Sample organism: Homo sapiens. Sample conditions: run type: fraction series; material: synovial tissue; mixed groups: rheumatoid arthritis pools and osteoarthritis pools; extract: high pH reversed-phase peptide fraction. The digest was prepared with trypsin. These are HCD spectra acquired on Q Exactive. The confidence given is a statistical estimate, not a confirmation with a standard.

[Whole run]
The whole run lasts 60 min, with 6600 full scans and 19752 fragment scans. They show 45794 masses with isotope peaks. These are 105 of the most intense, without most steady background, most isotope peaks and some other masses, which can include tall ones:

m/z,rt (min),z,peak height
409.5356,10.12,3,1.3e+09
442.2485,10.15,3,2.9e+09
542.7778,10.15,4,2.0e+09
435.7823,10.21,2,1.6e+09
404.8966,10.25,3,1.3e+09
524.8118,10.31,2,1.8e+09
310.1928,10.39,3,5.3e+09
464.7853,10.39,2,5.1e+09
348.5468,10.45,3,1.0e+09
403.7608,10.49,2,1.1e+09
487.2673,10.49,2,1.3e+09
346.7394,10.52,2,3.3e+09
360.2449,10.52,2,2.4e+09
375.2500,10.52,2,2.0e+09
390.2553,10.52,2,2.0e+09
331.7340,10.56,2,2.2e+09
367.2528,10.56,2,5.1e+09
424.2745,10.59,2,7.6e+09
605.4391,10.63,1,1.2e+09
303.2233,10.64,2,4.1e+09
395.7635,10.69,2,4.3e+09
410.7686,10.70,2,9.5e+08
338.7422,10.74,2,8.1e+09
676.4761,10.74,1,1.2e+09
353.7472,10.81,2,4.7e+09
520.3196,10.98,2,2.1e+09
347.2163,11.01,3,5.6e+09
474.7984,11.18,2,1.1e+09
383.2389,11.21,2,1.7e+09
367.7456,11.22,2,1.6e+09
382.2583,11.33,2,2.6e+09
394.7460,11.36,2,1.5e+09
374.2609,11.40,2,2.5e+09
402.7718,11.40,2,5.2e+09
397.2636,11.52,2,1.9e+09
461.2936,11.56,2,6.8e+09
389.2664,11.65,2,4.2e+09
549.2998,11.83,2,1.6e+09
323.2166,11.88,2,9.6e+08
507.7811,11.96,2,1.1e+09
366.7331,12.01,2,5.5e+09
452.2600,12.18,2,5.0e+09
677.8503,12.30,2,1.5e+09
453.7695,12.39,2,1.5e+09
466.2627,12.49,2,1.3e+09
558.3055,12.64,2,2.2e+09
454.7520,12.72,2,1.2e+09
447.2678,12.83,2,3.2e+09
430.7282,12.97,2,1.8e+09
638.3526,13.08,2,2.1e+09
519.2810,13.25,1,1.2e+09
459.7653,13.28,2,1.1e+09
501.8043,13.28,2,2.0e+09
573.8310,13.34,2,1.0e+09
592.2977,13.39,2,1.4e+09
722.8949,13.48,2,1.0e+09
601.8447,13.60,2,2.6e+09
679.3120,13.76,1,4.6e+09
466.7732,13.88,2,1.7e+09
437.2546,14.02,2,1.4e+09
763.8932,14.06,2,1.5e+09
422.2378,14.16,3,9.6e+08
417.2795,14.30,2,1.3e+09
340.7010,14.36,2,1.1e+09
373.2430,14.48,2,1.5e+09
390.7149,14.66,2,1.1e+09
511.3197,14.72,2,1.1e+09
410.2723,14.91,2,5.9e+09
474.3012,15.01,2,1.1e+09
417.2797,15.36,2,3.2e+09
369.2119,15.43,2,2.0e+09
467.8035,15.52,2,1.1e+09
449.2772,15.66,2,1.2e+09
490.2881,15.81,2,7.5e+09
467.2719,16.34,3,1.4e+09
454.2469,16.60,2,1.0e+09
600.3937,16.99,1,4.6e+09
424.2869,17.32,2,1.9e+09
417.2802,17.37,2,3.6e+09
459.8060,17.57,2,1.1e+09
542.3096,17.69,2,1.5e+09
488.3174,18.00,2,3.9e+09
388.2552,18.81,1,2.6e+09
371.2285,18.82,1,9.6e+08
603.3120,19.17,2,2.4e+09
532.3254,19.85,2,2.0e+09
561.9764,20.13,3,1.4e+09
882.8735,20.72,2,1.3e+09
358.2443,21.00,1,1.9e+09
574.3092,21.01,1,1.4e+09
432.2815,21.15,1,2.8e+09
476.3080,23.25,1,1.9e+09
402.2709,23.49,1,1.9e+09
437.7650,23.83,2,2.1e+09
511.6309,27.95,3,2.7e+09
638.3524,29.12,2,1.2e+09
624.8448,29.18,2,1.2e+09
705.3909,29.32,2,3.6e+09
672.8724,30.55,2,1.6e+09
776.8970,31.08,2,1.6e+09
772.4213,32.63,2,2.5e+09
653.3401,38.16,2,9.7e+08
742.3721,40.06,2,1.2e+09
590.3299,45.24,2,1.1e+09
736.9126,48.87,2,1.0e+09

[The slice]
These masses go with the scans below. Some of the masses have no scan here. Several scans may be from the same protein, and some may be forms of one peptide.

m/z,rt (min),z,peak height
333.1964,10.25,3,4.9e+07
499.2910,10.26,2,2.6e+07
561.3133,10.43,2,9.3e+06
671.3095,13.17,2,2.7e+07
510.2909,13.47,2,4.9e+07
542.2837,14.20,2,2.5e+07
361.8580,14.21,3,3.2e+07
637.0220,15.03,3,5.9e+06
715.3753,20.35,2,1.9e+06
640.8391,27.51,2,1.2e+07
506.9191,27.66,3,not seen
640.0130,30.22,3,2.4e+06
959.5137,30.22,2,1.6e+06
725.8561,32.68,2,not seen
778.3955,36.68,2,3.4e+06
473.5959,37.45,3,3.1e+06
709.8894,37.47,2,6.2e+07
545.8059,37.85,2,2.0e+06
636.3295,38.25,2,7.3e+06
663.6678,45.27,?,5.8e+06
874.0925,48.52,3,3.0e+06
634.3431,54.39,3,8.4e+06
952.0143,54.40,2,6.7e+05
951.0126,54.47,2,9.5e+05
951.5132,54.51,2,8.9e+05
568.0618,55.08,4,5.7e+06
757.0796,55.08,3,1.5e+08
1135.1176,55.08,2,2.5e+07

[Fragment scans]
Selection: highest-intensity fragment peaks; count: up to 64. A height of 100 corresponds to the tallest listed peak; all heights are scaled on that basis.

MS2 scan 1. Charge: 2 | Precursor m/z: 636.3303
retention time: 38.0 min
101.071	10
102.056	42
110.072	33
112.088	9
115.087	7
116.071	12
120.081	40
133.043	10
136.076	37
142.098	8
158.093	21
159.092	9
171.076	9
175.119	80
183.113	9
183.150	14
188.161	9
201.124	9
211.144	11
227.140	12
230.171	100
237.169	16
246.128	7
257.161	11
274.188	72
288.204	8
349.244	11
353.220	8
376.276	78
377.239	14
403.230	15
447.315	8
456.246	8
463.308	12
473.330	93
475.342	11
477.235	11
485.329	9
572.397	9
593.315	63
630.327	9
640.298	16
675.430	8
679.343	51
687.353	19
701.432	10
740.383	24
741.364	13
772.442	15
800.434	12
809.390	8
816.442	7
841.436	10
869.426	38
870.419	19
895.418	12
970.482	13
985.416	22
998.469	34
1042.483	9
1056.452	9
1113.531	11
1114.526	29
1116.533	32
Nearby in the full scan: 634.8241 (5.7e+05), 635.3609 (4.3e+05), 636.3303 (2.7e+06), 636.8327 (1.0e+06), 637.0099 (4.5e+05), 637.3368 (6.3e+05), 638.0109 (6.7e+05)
Fragment annotation: 175.12 y1, 274.19 y2, 403.23 y3, 679.34 y5, 895.42 y7, 377.24 b1, 593.32 b3, 740.38 b4, 869.43 b5, 998.47 b6, 158.09 y1-NH3, 257.16 y2-NH3, 349.24 a1, 841.44 a5, 102.06 immonium E, 112.09 immonium R-NH3, 120.08 immonium F, 230.17 intact tag
Proposed peptides: {"[+229.1629]-FTDFEEVR": 0.99}
Another precursor seems to contribute: [+229.1629]-C[+57.0215]SYTEDAQC[+57.0215]IDGTIEVPK[+229.1629] (4+, m/z 636.82): 376.28 y1, 473.33 y2, 477.24 b2, 572.40 y3, 640.30 b3, 985.42 b6, 1056.45 b7

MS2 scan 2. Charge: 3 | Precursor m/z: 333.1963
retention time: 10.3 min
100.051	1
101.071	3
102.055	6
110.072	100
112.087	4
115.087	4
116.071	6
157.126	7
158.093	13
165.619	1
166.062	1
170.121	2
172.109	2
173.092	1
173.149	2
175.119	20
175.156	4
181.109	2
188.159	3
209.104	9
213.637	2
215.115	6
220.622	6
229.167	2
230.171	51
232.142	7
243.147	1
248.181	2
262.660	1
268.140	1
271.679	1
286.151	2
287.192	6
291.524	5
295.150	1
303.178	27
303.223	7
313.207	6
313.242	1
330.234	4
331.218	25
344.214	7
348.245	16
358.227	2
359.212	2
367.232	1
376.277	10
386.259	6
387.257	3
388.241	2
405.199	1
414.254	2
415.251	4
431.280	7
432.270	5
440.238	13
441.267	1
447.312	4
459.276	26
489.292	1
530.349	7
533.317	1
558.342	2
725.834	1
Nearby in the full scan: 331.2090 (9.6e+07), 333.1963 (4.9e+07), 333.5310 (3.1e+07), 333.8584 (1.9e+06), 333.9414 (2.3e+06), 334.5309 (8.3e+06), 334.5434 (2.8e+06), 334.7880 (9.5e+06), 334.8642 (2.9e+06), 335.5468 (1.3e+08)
Fragment annotation: 175.12 y1, 232.14 y2, 303.18 y3, 440.24 y4, 220.62 y4 2+, 331.22 b1, 459.28 b2, 558.34 b3, 158.09 y1-NH3, 215.12 y2-NH3, 286.15 y3-NH3, 441.27 b2-H2O, 303.22 a1, 431.28 a2, 530.35 a3, 181.11 internal HA-CO, 209.10 internal HA, 101.07 immonium Q, 110.07 immonium H, 112.09 immonium R-NH3, 230.17 intact tag
Proposed peptides: {"[+229.1629]-TQVHAGR": 0.99}

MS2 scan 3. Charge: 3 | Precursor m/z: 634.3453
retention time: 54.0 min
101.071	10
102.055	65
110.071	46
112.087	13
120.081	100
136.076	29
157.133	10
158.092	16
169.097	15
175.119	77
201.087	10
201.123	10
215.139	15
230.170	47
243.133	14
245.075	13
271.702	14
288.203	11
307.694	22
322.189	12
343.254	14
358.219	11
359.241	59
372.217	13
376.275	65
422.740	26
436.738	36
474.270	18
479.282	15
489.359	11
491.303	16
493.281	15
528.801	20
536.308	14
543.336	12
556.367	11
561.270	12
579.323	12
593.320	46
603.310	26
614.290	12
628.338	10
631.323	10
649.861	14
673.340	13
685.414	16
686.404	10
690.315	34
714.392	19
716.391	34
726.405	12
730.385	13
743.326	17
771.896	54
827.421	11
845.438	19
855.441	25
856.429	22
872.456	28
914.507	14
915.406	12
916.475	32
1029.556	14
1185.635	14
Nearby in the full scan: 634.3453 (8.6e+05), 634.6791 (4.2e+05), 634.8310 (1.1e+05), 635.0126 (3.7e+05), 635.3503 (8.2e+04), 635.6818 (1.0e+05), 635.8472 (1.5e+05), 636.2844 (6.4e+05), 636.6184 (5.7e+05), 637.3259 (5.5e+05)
Fragment annotation: 175.12 y1, 288.20 y2, 359.24 y3, 474.27 y4, 603.31 y5, 716.39 y6, 845.44 y7, 916.48 y8, 1029.56 y9, 343.25 b1, 307.69 b3 2+, 372.22 b4 2+, 436.74 b5 2+, 493.28 b6 2+, 528.80 b7 2+, 1185.64 b8, 593.32 b8 2+, 649.86 b9 2+, 771.90 b11 2+, 158.09 y1-NH3, 827.42 y7-H2O, 726.41 b4-NH3, 855.44 b5-NH3, 628.34 parent-H2O 3+, 201.09 internal AE, 215.14 internal EL-CO, 243.13 internal EL, 245.08 internal DE, 102.06 immonium E, 112.09 immonium R-NH3, 230.17 intact tag
Proposed peptides: {"[+229.1629]-LRDEELAELEDALR": 0.99}

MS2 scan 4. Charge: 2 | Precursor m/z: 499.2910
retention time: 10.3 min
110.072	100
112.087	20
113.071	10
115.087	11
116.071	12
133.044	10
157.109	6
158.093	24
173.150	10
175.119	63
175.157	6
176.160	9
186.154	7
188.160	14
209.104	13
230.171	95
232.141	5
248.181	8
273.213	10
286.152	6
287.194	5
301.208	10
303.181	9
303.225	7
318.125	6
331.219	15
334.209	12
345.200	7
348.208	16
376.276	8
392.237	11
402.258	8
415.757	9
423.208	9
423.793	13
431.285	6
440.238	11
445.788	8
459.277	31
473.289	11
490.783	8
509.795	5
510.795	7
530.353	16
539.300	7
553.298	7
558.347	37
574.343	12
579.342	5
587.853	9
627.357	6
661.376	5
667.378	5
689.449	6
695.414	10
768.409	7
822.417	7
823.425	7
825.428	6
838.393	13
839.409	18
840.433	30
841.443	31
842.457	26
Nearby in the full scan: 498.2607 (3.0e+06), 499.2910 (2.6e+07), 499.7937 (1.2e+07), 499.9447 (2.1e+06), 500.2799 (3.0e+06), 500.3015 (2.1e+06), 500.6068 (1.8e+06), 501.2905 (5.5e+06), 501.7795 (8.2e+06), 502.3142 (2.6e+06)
The same neutral mass as scan 2, in a different charge state and at about the same time. Recurring here: scan 2's b1, b2, b3, y1, y2, y3 and y4.
Fragment annotation: 175.12 y1, 232.14 y2, 303.18 y3, 440.24 y4, 539.30 y5, 331.22 b1, 459.28 b2, 558.35 b3, 695.41 b4, 348.21 b4 2+, 157.11 y1-H2O, 158.09 y1-NH3, 286.15 y3-NH3, 423.21 y4-NH3, 303.23 a1, 431.29 a2, 530.35 a3, 490.78 parent-NH3 2+, 209.10 internal HA, 110.07 immonium H, 112.09 immonium R-NH3, 230.17 intact tag
Proposed peptides: {"[+229.1629]-TQVHAGR": 0.99}

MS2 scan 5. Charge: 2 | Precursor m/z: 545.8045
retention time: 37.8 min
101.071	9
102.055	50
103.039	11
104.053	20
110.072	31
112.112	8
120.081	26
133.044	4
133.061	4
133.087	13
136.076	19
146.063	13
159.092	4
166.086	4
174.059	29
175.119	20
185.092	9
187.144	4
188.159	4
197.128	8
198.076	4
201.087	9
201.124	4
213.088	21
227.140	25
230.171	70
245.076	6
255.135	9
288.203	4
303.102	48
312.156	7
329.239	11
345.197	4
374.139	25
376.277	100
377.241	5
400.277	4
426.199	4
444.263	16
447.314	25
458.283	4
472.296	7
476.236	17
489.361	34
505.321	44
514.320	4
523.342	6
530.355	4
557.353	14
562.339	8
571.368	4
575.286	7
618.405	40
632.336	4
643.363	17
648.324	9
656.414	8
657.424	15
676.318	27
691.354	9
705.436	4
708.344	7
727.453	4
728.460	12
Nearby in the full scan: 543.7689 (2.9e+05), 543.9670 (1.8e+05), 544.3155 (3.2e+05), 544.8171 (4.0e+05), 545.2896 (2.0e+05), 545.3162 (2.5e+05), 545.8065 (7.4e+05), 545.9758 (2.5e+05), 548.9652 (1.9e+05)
Fragment annotation: 376.28 y1, 505.32 y2, 618.41 y3, 174.06 b1, 303.10 b2, 374.14 b3, 146.06 a1, 102.06 immonium E, 104.05 immonium M, 230.17 intact tag
Proposed peptides: {"[+42.0106]-MEAVIEK[+229.1629]": 0.98}

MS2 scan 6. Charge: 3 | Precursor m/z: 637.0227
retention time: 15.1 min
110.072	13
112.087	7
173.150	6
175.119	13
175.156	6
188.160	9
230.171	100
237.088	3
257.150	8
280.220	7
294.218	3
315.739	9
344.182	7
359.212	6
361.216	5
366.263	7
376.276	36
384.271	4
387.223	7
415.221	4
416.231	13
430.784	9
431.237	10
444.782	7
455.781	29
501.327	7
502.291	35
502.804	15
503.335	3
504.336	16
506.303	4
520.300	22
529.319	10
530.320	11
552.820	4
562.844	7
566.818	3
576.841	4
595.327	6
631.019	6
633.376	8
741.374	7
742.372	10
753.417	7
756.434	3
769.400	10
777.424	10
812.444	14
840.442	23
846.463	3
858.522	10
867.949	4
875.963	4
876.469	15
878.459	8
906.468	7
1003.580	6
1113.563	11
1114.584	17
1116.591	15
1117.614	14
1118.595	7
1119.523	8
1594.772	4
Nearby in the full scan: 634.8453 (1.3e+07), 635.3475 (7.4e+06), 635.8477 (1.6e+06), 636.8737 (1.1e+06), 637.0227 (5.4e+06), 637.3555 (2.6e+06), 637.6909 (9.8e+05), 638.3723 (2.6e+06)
Fragment annotation: 376.28 y1, 504.34 y2, 633.38 y3, 777.42 y5, 906.47 y6, 294.22 b1 2+, 444.78 b4 2+, 1003.58 b5, 502.29 b5 2+, 566.82 b6 2+, 595.33 b7 2+, 631.02 parent-H2O 3+, 230.17 intact tag
Proposed peptides: {"[+229.1629]-K[+229.1629]ATEDEGSEQK[+229.1629]": 0.99}

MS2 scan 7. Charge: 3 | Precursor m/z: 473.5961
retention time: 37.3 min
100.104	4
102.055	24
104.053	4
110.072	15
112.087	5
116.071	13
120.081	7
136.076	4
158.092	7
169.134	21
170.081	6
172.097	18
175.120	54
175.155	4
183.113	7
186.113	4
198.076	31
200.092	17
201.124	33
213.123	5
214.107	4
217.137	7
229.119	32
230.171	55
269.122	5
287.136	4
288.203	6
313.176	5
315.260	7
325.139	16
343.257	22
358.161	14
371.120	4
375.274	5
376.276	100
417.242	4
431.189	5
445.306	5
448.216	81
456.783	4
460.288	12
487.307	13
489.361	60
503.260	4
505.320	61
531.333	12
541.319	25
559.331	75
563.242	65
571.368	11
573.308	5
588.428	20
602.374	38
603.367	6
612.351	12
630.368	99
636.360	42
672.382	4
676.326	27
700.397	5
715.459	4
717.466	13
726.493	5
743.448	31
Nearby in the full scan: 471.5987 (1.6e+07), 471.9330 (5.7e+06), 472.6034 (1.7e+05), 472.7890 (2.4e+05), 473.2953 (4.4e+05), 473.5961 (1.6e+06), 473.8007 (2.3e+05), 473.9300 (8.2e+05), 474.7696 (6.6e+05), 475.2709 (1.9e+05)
Fragment annotation: 175.12 y1, 448.22 y4, 563.24 y5, 676.33 y6, 343.26 b1, 559.33 b3, 630.37 b4, 743.45 b5, 158.09 y1-NH3, 287.14 y2-NH3, 431.19 y4-NH3, 541.32 b3-H2O, 612.35 b4-H2O, 315.26 a1, 531.33 a3, 602.37 a4, 715.46 a5, 201.12 internal LD-CO, 229.12 internal LD, 102.06 immonium E, 112.09 immonium R-NH3, 230.17 intact tag
Proposed peptides: {"[+229.1629]-IESALLDGSER": 0.99}

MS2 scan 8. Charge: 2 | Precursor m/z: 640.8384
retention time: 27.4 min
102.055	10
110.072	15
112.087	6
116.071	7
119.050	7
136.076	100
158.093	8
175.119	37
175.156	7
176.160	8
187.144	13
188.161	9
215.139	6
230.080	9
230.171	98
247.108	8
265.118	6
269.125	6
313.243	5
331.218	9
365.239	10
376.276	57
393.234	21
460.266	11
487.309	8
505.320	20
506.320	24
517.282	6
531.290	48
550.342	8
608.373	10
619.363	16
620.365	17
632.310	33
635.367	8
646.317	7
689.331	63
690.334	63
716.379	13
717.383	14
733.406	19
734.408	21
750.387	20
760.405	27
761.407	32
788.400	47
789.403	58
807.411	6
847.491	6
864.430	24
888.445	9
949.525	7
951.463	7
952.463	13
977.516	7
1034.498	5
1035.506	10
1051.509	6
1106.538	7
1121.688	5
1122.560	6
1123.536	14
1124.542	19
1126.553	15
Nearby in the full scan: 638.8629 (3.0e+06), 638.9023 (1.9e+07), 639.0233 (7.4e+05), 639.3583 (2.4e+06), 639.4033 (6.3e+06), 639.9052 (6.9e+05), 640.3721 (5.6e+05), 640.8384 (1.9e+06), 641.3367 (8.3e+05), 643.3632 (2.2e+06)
Fragment annotation: 175.12 y1, 531.29 y5, 646.32 y6, 888.45 y8, 393.23 b1, 506.32 b2, 635.37 b3, 750.39 b4, 807.41 b5, 864.43 b6, 977.52 b7, 158.09 y1-NH3, 789.40 b5-H2O, 365.24 a1, 949.53 a7, 102.06 immonium E, 112.09 immonium R-NH3, 136.08 immonium Y, 230.17 intact tag
Proposed peptides: {"[+229.1629]-YLEDGGLER": 0.99}

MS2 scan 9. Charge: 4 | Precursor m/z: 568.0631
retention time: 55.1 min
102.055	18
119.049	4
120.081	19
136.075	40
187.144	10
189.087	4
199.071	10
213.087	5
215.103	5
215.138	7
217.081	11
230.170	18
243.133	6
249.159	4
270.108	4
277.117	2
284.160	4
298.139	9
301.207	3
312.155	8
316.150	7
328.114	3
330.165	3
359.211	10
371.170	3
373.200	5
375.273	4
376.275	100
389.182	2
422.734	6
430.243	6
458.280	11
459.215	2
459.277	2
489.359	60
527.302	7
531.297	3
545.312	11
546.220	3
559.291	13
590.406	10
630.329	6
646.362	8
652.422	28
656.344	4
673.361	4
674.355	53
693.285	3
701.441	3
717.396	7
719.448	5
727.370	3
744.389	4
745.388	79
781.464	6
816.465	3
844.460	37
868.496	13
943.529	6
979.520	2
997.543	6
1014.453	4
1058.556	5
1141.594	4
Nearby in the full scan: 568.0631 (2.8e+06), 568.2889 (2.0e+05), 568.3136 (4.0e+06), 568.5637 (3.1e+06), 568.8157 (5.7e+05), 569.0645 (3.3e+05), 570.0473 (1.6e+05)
Fragment annotation: 376.28 y1, 489.36 y2, 652.42 y3, 781.46 y4, 868.50 y5, 997.54 y6, 359.21 b1, 458.28 b2, 545.31 b3, 674.36 b4, 745.39 b5, 844.46 b6, 943.53 b7, 1058.56 b8, 979.52 y6-H2O, 527.30 b3-H2O, 656.34 b4-H2O, 1141.59 b9-H2O, 646.36 a4, 717.40 a5, 816.47 a6, 187.14 internal TL-CO, 189.09 internal SE-CO, 199.07 internal SE-H2O, 215.10 internal VD, 215.14 internal TL, 217.08 internal SE, 243.13 internal LE, 298.14 internal VSE-H2O, 312.16 internal DTL-H2O, 316.15 internal VSE, 330.17 internal DTL, 102.06 immonium E, 136.08 immonium Y, 230.17 intact tag
Proposed peptides: {"[+229.1629]-EVSEAVVDTLESEYLK[+229.1629]": 0.99}

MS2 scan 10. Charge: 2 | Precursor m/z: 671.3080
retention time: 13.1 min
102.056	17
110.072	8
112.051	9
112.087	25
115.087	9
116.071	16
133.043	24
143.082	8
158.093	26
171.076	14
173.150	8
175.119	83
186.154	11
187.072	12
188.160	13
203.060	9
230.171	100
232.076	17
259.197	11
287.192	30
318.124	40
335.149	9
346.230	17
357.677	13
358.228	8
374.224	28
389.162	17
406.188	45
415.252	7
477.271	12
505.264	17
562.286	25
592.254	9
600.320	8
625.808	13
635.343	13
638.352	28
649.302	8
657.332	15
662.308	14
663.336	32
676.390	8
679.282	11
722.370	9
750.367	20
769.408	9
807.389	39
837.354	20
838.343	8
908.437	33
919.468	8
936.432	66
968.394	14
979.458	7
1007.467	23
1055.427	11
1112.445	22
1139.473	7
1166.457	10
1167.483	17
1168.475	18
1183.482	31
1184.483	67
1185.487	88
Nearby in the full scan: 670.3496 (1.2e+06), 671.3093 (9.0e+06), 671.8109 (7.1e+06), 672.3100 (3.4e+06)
Fragment annotation: 175.12 y1, 335.15 y2, 406.19 y3, 592.25 y5, 679.28 y6, 837.35 y8, 968.39 y9, 1055.43 y10, 287.19 b1, 374.22 b2, 505.26 b3, 562.29 b4, 663.34 b5, 750.37 b6, 807.39 b7, 936.43 b8, 1007.47 b9, 158.09 y1-NH3, 318.12 y2-NH3, 389.16 y3-NH3, 259.20 a1, 346.23 a2, 477.27 a3, 635.34 a5, 722.37 a6, 908.44 a8, 662.31 parent-H2O 2+, 187.07 internal GE, 232.08 internal AC[+57.0215], 102.06 immonium E, 112.09 immonium R-NH3, 133.04 immonium C(cam), 230.17 intact tag
Proposed peptides: {"[+229.1629]-GSMGTSGEAC[+57.0215]R": 0.99}

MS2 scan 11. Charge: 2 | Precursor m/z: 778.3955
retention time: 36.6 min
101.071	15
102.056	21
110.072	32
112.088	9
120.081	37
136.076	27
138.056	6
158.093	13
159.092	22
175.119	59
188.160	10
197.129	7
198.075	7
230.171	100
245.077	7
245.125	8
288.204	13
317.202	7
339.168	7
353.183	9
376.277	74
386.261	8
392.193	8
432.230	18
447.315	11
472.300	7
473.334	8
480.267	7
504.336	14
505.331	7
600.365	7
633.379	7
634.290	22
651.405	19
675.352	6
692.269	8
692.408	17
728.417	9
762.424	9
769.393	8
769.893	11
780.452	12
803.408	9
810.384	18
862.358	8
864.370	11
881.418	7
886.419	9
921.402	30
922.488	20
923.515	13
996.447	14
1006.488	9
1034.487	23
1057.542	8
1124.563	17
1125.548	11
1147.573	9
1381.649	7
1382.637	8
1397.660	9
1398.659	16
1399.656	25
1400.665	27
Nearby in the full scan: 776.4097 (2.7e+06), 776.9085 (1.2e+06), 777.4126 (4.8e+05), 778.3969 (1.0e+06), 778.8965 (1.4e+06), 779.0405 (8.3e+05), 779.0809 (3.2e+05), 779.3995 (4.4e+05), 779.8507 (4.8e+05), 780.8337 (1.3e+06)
Fragment annotation: 175.12 y1, 692.41 y6, 1124.56 y10, 317.20 b1, 432.23 b2, 634.29 b4, 864.37 b6, 921.40 b7, 1034.49 b8, 1147.57 b9, 158.09 y1-NH3, 245.13 y2-NH3, 392.19 y3-NH3, 1006.49 a8, 769.39 parent-H2O 2+, 102.06 immonium E, 112.09 immonium R-NH3, 120.08 immonium F, 230.17 intact tag, 769.89 parent-H2O 2+ isotope
Proposed peptides: {"[+229.1629]-SDSDTEGLLFSR": 0.99}

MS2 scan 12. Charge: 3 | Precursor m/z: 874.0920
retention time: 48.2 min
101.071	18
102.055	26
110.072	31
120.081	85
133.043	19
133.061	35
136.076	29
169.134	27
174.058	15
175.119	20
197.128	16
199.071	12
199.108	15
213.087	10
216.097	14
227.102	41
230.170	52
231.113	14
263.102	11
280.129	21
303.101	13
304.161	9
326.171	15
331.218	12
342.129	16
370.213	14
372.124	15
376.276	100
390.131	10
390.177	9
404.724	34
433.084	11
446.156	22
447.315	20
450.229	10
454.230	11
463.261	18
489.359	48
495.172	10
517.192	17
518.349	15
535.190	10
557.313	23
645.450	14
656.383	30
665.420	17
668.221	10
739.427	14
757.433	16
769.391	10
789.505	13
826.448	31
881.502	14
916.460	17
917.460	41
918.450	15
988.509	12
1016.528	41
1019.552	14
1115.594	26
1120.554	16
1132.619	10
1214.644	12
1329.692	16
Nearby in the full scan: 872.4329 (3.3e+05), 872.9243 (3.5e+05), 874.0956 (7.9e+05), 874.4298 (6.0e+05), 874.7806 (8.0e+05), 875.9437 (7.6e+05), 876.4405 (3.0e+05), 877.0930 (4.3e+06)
Fragment annotation: 133.06 y1, 280.13 y2, 331.22 b1, 557.31 b3, 656.38 b4, 757.43 b5, 917.46 b6, 1016.53 b7, 1115.59 b8, 1329.69 b10, 263.10 y2-NH3, 390.18 y3-H2O, 326.17 internal PEV, 342.13 internal EDP, 454.23 internal PEVQ, 101.07 immonium Q, 102.06 immonium E, 120.08 immonium F, 133.04 immonium C(cam), 230.17 intact tag
Proposed peptides: {"[+229.1629]-TPEVTC[+57.0215]VVVDVSQEDPEVQFN": 0.99}

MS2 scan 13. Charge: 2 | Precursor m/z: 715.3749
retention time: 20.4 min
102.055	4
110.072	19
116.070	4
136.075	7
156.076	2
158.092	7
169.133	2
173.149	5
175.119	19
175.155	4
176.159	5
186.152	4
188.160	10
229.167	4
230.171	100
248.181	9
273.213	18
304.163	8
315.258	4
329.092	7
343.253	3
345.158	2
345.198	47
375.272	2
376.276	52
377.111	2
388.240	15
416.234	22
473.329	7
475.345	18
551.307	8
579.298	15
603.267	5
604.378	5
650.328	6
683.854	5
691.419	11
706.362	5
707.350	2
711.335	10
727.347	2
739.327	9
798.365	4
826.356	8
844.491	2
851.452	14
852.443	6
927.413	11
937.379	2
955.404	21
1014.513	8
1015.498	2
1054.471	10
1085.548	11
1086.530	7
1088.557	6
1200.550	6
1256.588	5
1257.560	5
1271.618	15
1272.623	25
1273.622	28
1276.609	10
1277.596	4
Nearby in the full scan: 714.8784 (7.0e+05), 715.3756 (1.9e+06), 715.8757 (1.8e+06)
Fragment annotation: 376.28 y1, 475.35 y2, 691.42 y4, 851.45 y5, 1014.51 y6, 1085.55 y7, 345.20 b1, 416.23 b2, 579.30 b3, 739.33 b4, 826.36 b5, 955.40 b6, 1054.47 b7, 388.24 a2, 551.31 a3, 711.34 a4, 798.37 a5, 927.41 a6, 706.36 parent-H2O 2+, 377.11 internal C[+57.0215]SE, 102.06 immonium E, 136.08 immonium Y, 230.17 intact tag
Proposed peptides: {"[+229.1629]-DAYC[+57.0215]SEVK[+229.1629]": 0.99}

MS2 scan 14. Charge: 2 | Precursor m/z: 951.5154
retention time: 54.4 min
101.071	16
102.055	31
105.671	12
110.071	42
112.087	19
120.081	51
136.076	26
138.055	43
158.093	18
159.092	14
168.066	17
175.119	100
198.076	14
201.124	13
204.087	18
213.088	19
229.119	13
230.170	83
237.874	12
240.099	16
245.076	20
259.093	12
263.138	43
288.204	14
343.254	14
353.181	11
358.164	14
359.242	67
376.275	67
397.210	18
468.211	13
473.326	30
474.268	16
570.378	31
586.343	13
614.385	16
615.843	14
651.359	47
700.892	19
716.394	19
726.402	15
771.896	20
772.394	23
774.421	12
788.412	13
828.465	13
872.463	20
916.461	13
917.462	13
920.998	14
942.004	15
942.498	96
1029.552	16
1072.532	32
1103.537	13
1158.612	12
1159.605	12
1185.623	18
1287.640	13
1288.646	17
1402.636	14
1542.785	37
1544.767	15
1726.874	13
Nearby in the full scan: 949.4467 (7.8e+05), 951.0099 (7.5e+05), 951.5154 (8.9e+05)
Fragment annotation: 175.12 y1, 288.20 y2, 359.24 y3, 474.27 y4, 716.39 y6, 916.46 y8, 1029.55 y9, 1158.61 y10, 1287.64 y11, 343.25 b1, 614.39 b3, 872.46 b5, 1185.62 b8, 1542.79 b11, 771.90 b11 2+, 1726.87 b13, 158.09 y1-NH3, 726.40 b4-NH3, 942.00 parent-H2O 2+, 942.50 parent-NH3 2+, 358.16 internal LED, 102.06 immonium E, 112.09 immonium R-NH3, 230.17 intact tag, 772.39 b11 2+ isotope, 917.46 y8 isotope, 1159.61 y10 isotope, 1288.65 y11 isotope
Proposed peptides: {"[+229.1629]-LRDEELAELEDALR with an M+1 precursor": 0.99}

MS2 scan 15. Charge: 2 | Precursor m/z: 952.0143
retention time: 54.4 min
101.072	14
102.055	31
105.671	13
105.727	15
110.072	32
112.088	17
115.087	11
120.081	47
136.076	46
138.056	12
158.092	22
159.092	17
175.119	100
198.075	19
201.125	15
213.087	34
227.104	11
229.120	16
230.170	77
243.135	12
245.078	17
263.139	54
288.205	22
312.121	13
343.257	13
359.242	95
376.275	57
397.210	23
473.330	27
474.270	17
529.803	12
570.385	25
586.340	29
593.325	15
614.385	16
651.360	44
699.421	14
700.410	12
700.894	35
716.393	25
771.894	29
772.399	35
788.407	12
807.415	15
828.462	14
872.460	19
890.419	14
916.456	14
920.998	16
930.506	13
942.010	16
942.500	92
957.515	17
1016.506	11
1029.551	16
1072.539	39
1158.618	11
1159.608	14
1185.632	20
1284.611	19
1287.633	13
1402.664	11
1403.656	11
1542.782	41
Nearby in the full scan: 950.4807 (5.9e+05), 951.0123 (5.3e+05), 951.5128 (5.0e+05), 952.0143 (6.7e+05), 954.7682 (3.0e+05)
Fragment annotation: 175.12 y1, 288.21 y2, 359.24 y3, 474.27 y4, 716.39 y6, 916.46 y8, 1029.55 y9, 1158.62 y10, 1287.63 y11, 1402.66 y12, 343.26 b1, 614.39 b3, 872.46 b5, 1185.63 b8, 593.33 b8 2+, 1542.78 b11, 771.89 b11 2+, 807.42 b12 2+, 158.09 y1-NH3, 942.01 parent-H2O 2+, 942.50 parent-NH3 2+, 102.06 immonium E, 112.09 immonium R-NH3, 230.17 intact tag, 772.40 b11 2+ isotope, 1403.66 y12 isotope
Proposed peptides: {"[+229.1629]-LRDEELAELEDALR with an M+2 precursor": 0.99}

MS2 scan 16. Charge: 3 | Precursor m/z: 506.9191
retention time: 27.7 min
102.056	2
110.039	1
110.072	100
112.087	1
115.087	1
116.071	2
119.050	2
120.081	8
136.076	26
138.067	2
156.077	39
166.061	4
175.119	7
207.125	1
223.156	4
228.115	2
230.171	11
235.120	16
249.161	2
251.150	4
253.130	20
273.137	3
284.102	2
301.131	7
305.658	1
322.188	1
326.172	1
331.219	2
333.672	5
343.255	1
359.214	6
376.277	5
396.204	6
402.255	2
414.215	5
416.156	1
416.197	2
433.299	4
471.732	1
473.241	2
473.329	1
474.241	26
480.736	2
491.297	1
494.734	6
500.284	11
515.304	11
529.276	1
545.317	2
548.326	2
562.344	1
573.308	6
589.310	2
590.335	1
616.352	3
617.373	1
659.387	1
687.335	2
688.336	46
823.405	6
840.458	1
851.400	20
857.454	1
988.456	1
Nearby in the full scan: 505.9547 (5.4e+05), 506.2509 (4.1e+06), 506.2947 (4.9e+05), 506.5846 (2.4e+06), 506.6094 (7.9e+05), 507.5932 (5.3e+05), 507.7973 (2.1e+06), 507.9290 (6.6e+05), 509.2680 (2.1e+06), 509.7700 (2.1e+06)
Fragment annotation: -
Proposed peptides: no confident match

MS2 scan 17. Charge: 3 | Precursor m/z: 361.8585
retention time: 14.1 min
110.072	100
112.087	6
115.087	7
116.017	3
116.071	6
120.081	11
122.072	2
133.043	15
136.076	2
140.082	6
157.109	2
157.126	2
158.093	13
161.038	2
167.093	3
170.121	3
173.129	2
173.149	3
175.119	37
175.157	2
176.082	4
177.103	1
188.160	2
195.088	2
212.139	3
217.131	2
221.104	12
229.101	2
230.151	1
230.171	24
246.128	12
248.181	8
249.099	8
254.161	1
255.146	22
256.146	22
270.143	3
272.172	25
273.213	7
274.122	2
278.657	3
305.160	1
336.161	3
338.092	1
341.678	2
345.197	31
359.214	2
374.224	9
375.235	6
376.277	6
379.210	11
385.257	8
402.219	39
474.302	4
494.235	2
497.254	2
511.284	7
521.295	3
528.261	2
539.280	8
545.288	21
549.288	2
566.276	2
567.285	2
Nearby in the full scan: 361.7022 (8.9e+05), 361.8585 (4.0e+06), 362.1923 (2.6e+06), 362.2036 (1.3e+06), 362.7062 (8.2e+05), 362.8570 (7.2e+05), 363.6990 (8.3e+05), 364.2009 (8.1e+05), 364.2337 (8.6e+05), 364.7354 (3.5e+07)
Fragment annotation: 175.12 y1, 272.17 y2, 385.26 y3, 545.29 y4, 341.68 y5 2+, 345.20 b1, 402.22 b2, 539.28 b3, 270.14 b3 2+, 157.11 y1-H2O, 158.09 y1-NH3, 254.16 y2-H2O, 255.15 y2-NH3, 528.26 y4-NH3, 374.22 a2, 511.28 a3, 167.09 internal GH-CO, 195.09 internal GH, 246.13 internal C[+57.0215]I-CO, 274.12 internal C[+57.0215]I, 110.07 immonium H, 112.09 immonium R-NH3, 133.04 immonium C(cam), 230.17 intact tag
Proposed peptides: {"[+229.1629]-N[+0.9840]GHC[+57.0215]IPR": 0.99}

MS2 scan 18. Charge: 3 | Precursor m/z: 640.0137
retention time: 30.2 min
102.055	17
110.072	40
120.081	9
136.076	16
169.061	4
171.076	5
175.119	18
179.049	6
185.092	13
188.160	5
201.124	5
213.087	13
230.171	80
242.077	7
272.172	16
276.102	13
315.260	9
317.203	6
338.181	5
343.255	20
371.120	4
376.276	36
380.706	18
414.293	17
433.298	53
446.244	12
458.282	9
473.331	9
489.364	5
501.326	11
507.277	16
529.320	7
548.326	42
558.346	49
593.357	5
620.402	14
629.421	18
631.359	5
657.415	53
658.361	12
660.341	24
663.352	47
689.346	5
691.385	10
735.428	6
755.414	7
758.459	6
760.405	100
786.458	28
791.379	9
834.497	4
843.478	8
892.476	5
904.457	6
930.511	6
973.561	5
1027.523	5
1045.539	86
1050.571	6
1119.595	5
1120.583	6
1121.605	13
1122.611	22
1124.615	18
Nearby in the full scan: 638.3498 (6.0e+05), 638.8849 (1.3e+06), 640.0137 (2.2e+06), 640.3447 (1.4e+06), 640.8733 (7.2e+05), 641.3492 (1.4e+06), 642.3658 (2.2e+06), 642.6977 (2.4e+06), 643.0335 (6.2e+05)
Fragment annotation: 376.28 y1, 433.30 y2, 548.33 y3, 663.35 y4, 760.41 y5, 380.71 y5 2+, 343.26 b1, 414.29 b2, 501.33 b3, 558.35 b4, 657.42 b5, 786.46 b6, 843.48 b7, 930.51 b8, 1045.54 b9, 1027.52 b9-H2O, 315.26 a1, 473.33 a3, 629.42 a5, 758.46 a6, 185.09 internal PD-CO, 213.09 internal PD, 102.06 immonium E, 230.17 intact tag
Proposed peptides: {"[+229.1629]-LASGVEGSDIPDDGK[+229.1629]": 0.99}
Another precursor seems to contribute: [+229.1629]-SEVDMLK[+229.1629] (2+, m/z 640.37): 446.24 b2, 489.36 y2, 620.40 y3, 660.34 b4, 735.43 y4, 791.38 b5, 834.50 y5

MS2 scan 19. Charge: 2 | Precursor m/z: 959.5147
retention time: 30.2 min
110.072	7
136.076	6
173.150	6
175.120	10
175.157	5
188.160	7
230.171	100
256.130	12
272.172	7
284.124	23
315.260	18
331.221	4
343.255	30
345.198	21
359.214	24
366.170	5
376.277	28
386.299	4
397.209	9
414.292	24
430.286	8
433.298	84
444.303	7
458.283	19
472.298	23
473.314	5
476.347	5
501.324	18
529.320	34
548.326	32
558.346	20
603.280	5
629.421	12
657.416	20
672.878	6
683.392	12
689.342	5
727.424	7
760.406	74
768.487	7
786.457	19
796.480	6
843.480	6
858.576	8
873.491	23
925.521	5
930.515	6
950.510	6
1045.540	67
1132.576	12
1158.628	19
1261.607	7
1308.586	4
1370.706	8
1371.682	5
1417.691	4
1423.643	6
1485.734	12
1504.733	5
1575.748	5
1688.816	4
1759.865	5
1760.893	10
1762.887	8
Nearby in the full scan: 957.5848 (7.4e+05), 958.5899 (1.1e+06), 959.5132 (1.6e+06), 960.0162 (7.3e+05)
Same neutral mass as scan 18, in a different charge state and at about the same time. The peaks in common include that scan's b6, b7, b8, b9, y1, y2, y3 and y5.
Fragment annotation: 376.28 y1, 433.30 y2, 548.33 y3, 760.41 y5, 873.49 y6, 1132.58 y9, 1261.61 y10, 1504.73 y13, 343.26 b1, 414.29 b2, 501.32 b3, 558.35 b4, 657.42 b5, 786.46 b6, 843.48 b7, 930.52 b8, 1045.54 b9, 1158.63 b10, 1370.71 b12, 1485.73 b13, 315.26 a1, 386.30 a2, 629.42 a5, 950.51 parent-H2O 2+, 230.17 intact tag
Proposed peptides: {"[+229.1629]-LASGVEGSDIPDDGK[+229.1629]": 0.99}

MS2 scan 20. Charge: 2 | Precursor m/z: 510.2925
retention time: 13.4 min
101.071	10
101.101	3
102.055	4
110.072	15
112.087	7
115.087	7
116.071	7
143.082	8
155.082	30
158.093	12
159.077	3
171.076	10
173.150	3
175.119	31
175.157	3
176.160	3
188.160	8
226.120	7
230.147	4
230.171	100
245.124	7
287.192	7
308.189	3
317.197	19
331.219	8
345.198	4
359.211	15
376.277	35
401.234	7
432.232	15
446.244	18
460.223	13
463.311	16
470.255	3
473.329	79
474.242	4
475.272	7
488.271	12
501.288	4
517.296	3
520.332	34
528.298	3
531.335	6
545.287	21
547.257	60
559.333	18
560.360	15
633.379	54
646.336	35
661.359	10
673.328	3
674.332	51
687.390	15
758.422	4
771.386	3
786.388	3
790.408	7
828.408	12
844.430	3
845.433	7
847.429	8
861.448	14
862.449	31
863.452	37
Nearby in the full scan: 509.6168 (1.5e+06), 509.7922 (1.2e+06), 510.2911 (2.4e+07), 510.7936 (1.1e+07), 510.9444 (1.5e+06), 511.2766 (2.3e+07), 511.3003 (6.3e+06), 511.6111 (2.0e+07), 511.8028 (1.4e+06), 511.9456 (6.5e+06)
Fragment annotation: 175.12 y1, 661.36 y6, 359.21 b1, 446.24 b2, 559.33 b3, 687.39 b4, 758.42 b5, 158.09 y1-NH3, 245.12 y2-NH3, 331.22 a1, 531.34 a3, 501.29 parent-H2O 2+, 101.07 immonium Q, 102.06 immonium E, 112.09 immonium R-NH3, 230.17 intact tag
Proposed peptides: {"[+229.1629]-ESIQASR": 0.90}

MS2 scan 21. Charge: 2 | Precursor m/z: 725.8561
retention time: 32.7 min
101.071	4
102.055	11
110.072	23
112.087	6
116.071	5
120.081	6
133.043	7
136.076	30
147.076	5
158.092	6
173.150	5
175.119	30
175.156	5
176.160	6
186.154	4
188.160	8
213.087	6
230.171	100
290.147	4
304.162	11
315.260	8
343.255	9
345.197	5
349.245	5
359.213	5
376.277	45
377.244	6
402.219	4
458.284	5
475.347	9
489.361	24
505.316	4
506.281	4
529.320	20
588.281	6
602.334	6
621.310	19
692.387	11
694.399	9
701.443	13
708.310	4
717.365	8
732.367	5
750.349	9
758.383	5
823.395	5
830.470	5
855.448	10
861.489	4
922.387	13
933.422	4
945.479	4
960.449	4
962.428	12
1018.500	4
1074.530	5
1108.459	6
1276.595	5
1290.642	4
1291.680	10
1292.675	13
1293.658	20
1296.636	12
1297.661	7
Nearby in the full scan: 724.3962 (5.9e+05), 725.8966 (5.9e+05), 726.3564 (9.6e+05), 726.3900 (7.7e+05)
Fragment annotation: 175.12 y1, 304.16 y2, 922.39 y6, 1108.46 y8, 343.26 b1, 529.32 b3, 692.39 b4, 855.45 b5, 1276.60 b8, 158.09 y1-NH3, 315.26 a1, 102.06 immonium E, 112.09 immonium R-NH3, 136.08 immonium Y, 230.17 intact tag
Proposed peptides: {"[+229.1629]-IADYYYEER": 0.99}

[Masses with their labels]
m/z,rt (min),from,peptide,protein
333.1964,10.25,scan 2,[+229.1629]-TQVHAGR,HSPG2
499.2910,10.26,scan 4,[+229.1629]-TQVHAGR,HSPG2
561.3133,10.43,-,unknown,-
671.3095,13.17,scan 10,[+229.1629]-GSMGTSGEAC[+57.0215]R,HSPG2
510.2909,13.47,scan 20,[+229.1629]-ESIQASR,HSPG2 (or a close relative)
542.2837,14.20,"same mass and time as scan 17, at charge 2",[+229.1629]-N[+0.9840]GHC[+57.0215]IPR,HSPG2
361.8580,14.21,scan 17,[+229.1629]-N[+0.9840]GHC[+57.0215]IPR,HSPG2
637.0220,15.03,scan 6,[+229.1629]-K[+229.1629]ATEDEGSEQK[+229.1629],SERPINC1
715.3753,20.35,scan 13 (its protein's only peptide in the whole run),[+229.1629]-DAYC[+57.0215]SEVK[+229.1629],MAP1B (rests on one peptide)
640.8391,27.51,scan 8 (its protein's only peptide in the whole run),[+229.1629]-YLEDGGLER,EPHX1 (rests on one peptide)
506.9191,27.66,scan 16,unknown,-
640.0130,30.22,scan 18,[+229.1629]-LASGVEGSDIPDDGK[+229.1629],OXSR1
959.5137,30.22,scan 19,[+229.1629]-LASGVEGSDIPDDGK[+229.1629],OXSR1
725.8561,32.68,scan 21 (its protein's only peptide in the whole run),[+229.1629]-IADYYYEER,NUP188 (rests on one peptide)
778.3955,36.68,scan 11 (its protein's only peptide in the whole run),[+229.1629]-SDSDTEGLLFSR,EPB41L1 (rests on one peptide)
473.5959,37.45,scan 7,[+229.1629]-IESALLDGSER,NID2
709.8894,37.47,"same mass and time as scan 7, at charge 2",[+229.1629]-IESALLDGSER,NID2
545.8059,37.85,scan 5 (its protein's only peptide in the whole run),[+42.0106]-MEAVIEK[+229.1629],MTSS1 (rests on one peptide)
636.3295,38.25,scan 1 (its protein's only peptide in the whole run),[+229.1629]-FTDFEEVR,DNM1 (rests on one peptide)
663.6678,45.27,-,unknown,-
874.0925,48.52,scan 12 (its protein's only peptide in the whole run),[+229.1629]-TPEVTC[+57.0215]VVVDVSQEDPEVQFN,IGHG4 (rests on one peptide)
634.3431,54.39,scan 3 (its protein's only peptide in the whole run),[+229.1629]-LRDEELAELEDALR,TRADD (rests on one peptide)
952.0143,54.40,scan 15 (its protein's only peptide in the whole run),[+229.1629]-LRDEELAELEDALR with an M+2 precursor,TRADD (rests on one peptide)
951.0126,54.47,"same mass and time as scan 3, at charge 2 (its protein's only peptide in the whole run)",[+229.1629]-LRDEELAELEDALR,TRADD (rests on one peptide)
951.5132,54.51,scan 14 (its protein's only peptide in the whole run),[+229.1629]-LRDEELAELEDALR with an M+1 precursor,TRADD (rests on one peptide)
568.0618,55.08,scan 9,[+229.1629]-EVSEAVVDTLESEYLK[+229.1629],HSPG2
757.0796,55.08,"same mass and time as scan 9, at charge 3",[+229.1629]-EVSEAVVDTLESEYLK[+229.1629],HSPG2
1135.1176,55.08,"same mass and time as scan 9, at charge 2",[+229.1629]-EVSEAVVDTLESEYLK[+229.1629],HSPG2

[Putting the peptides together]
- Scans 2, 4, 9, 10, 17 and 20: 5 peptides of Basement membrane-specific heparan sulfate proteoglycan core protein (HSPG2, P98160). These scans cover residues 110-125, 294-300, 414-420, 883-893 and 1965-1971 of its 4391 residues. 1 of the peptides could also come from a close relative.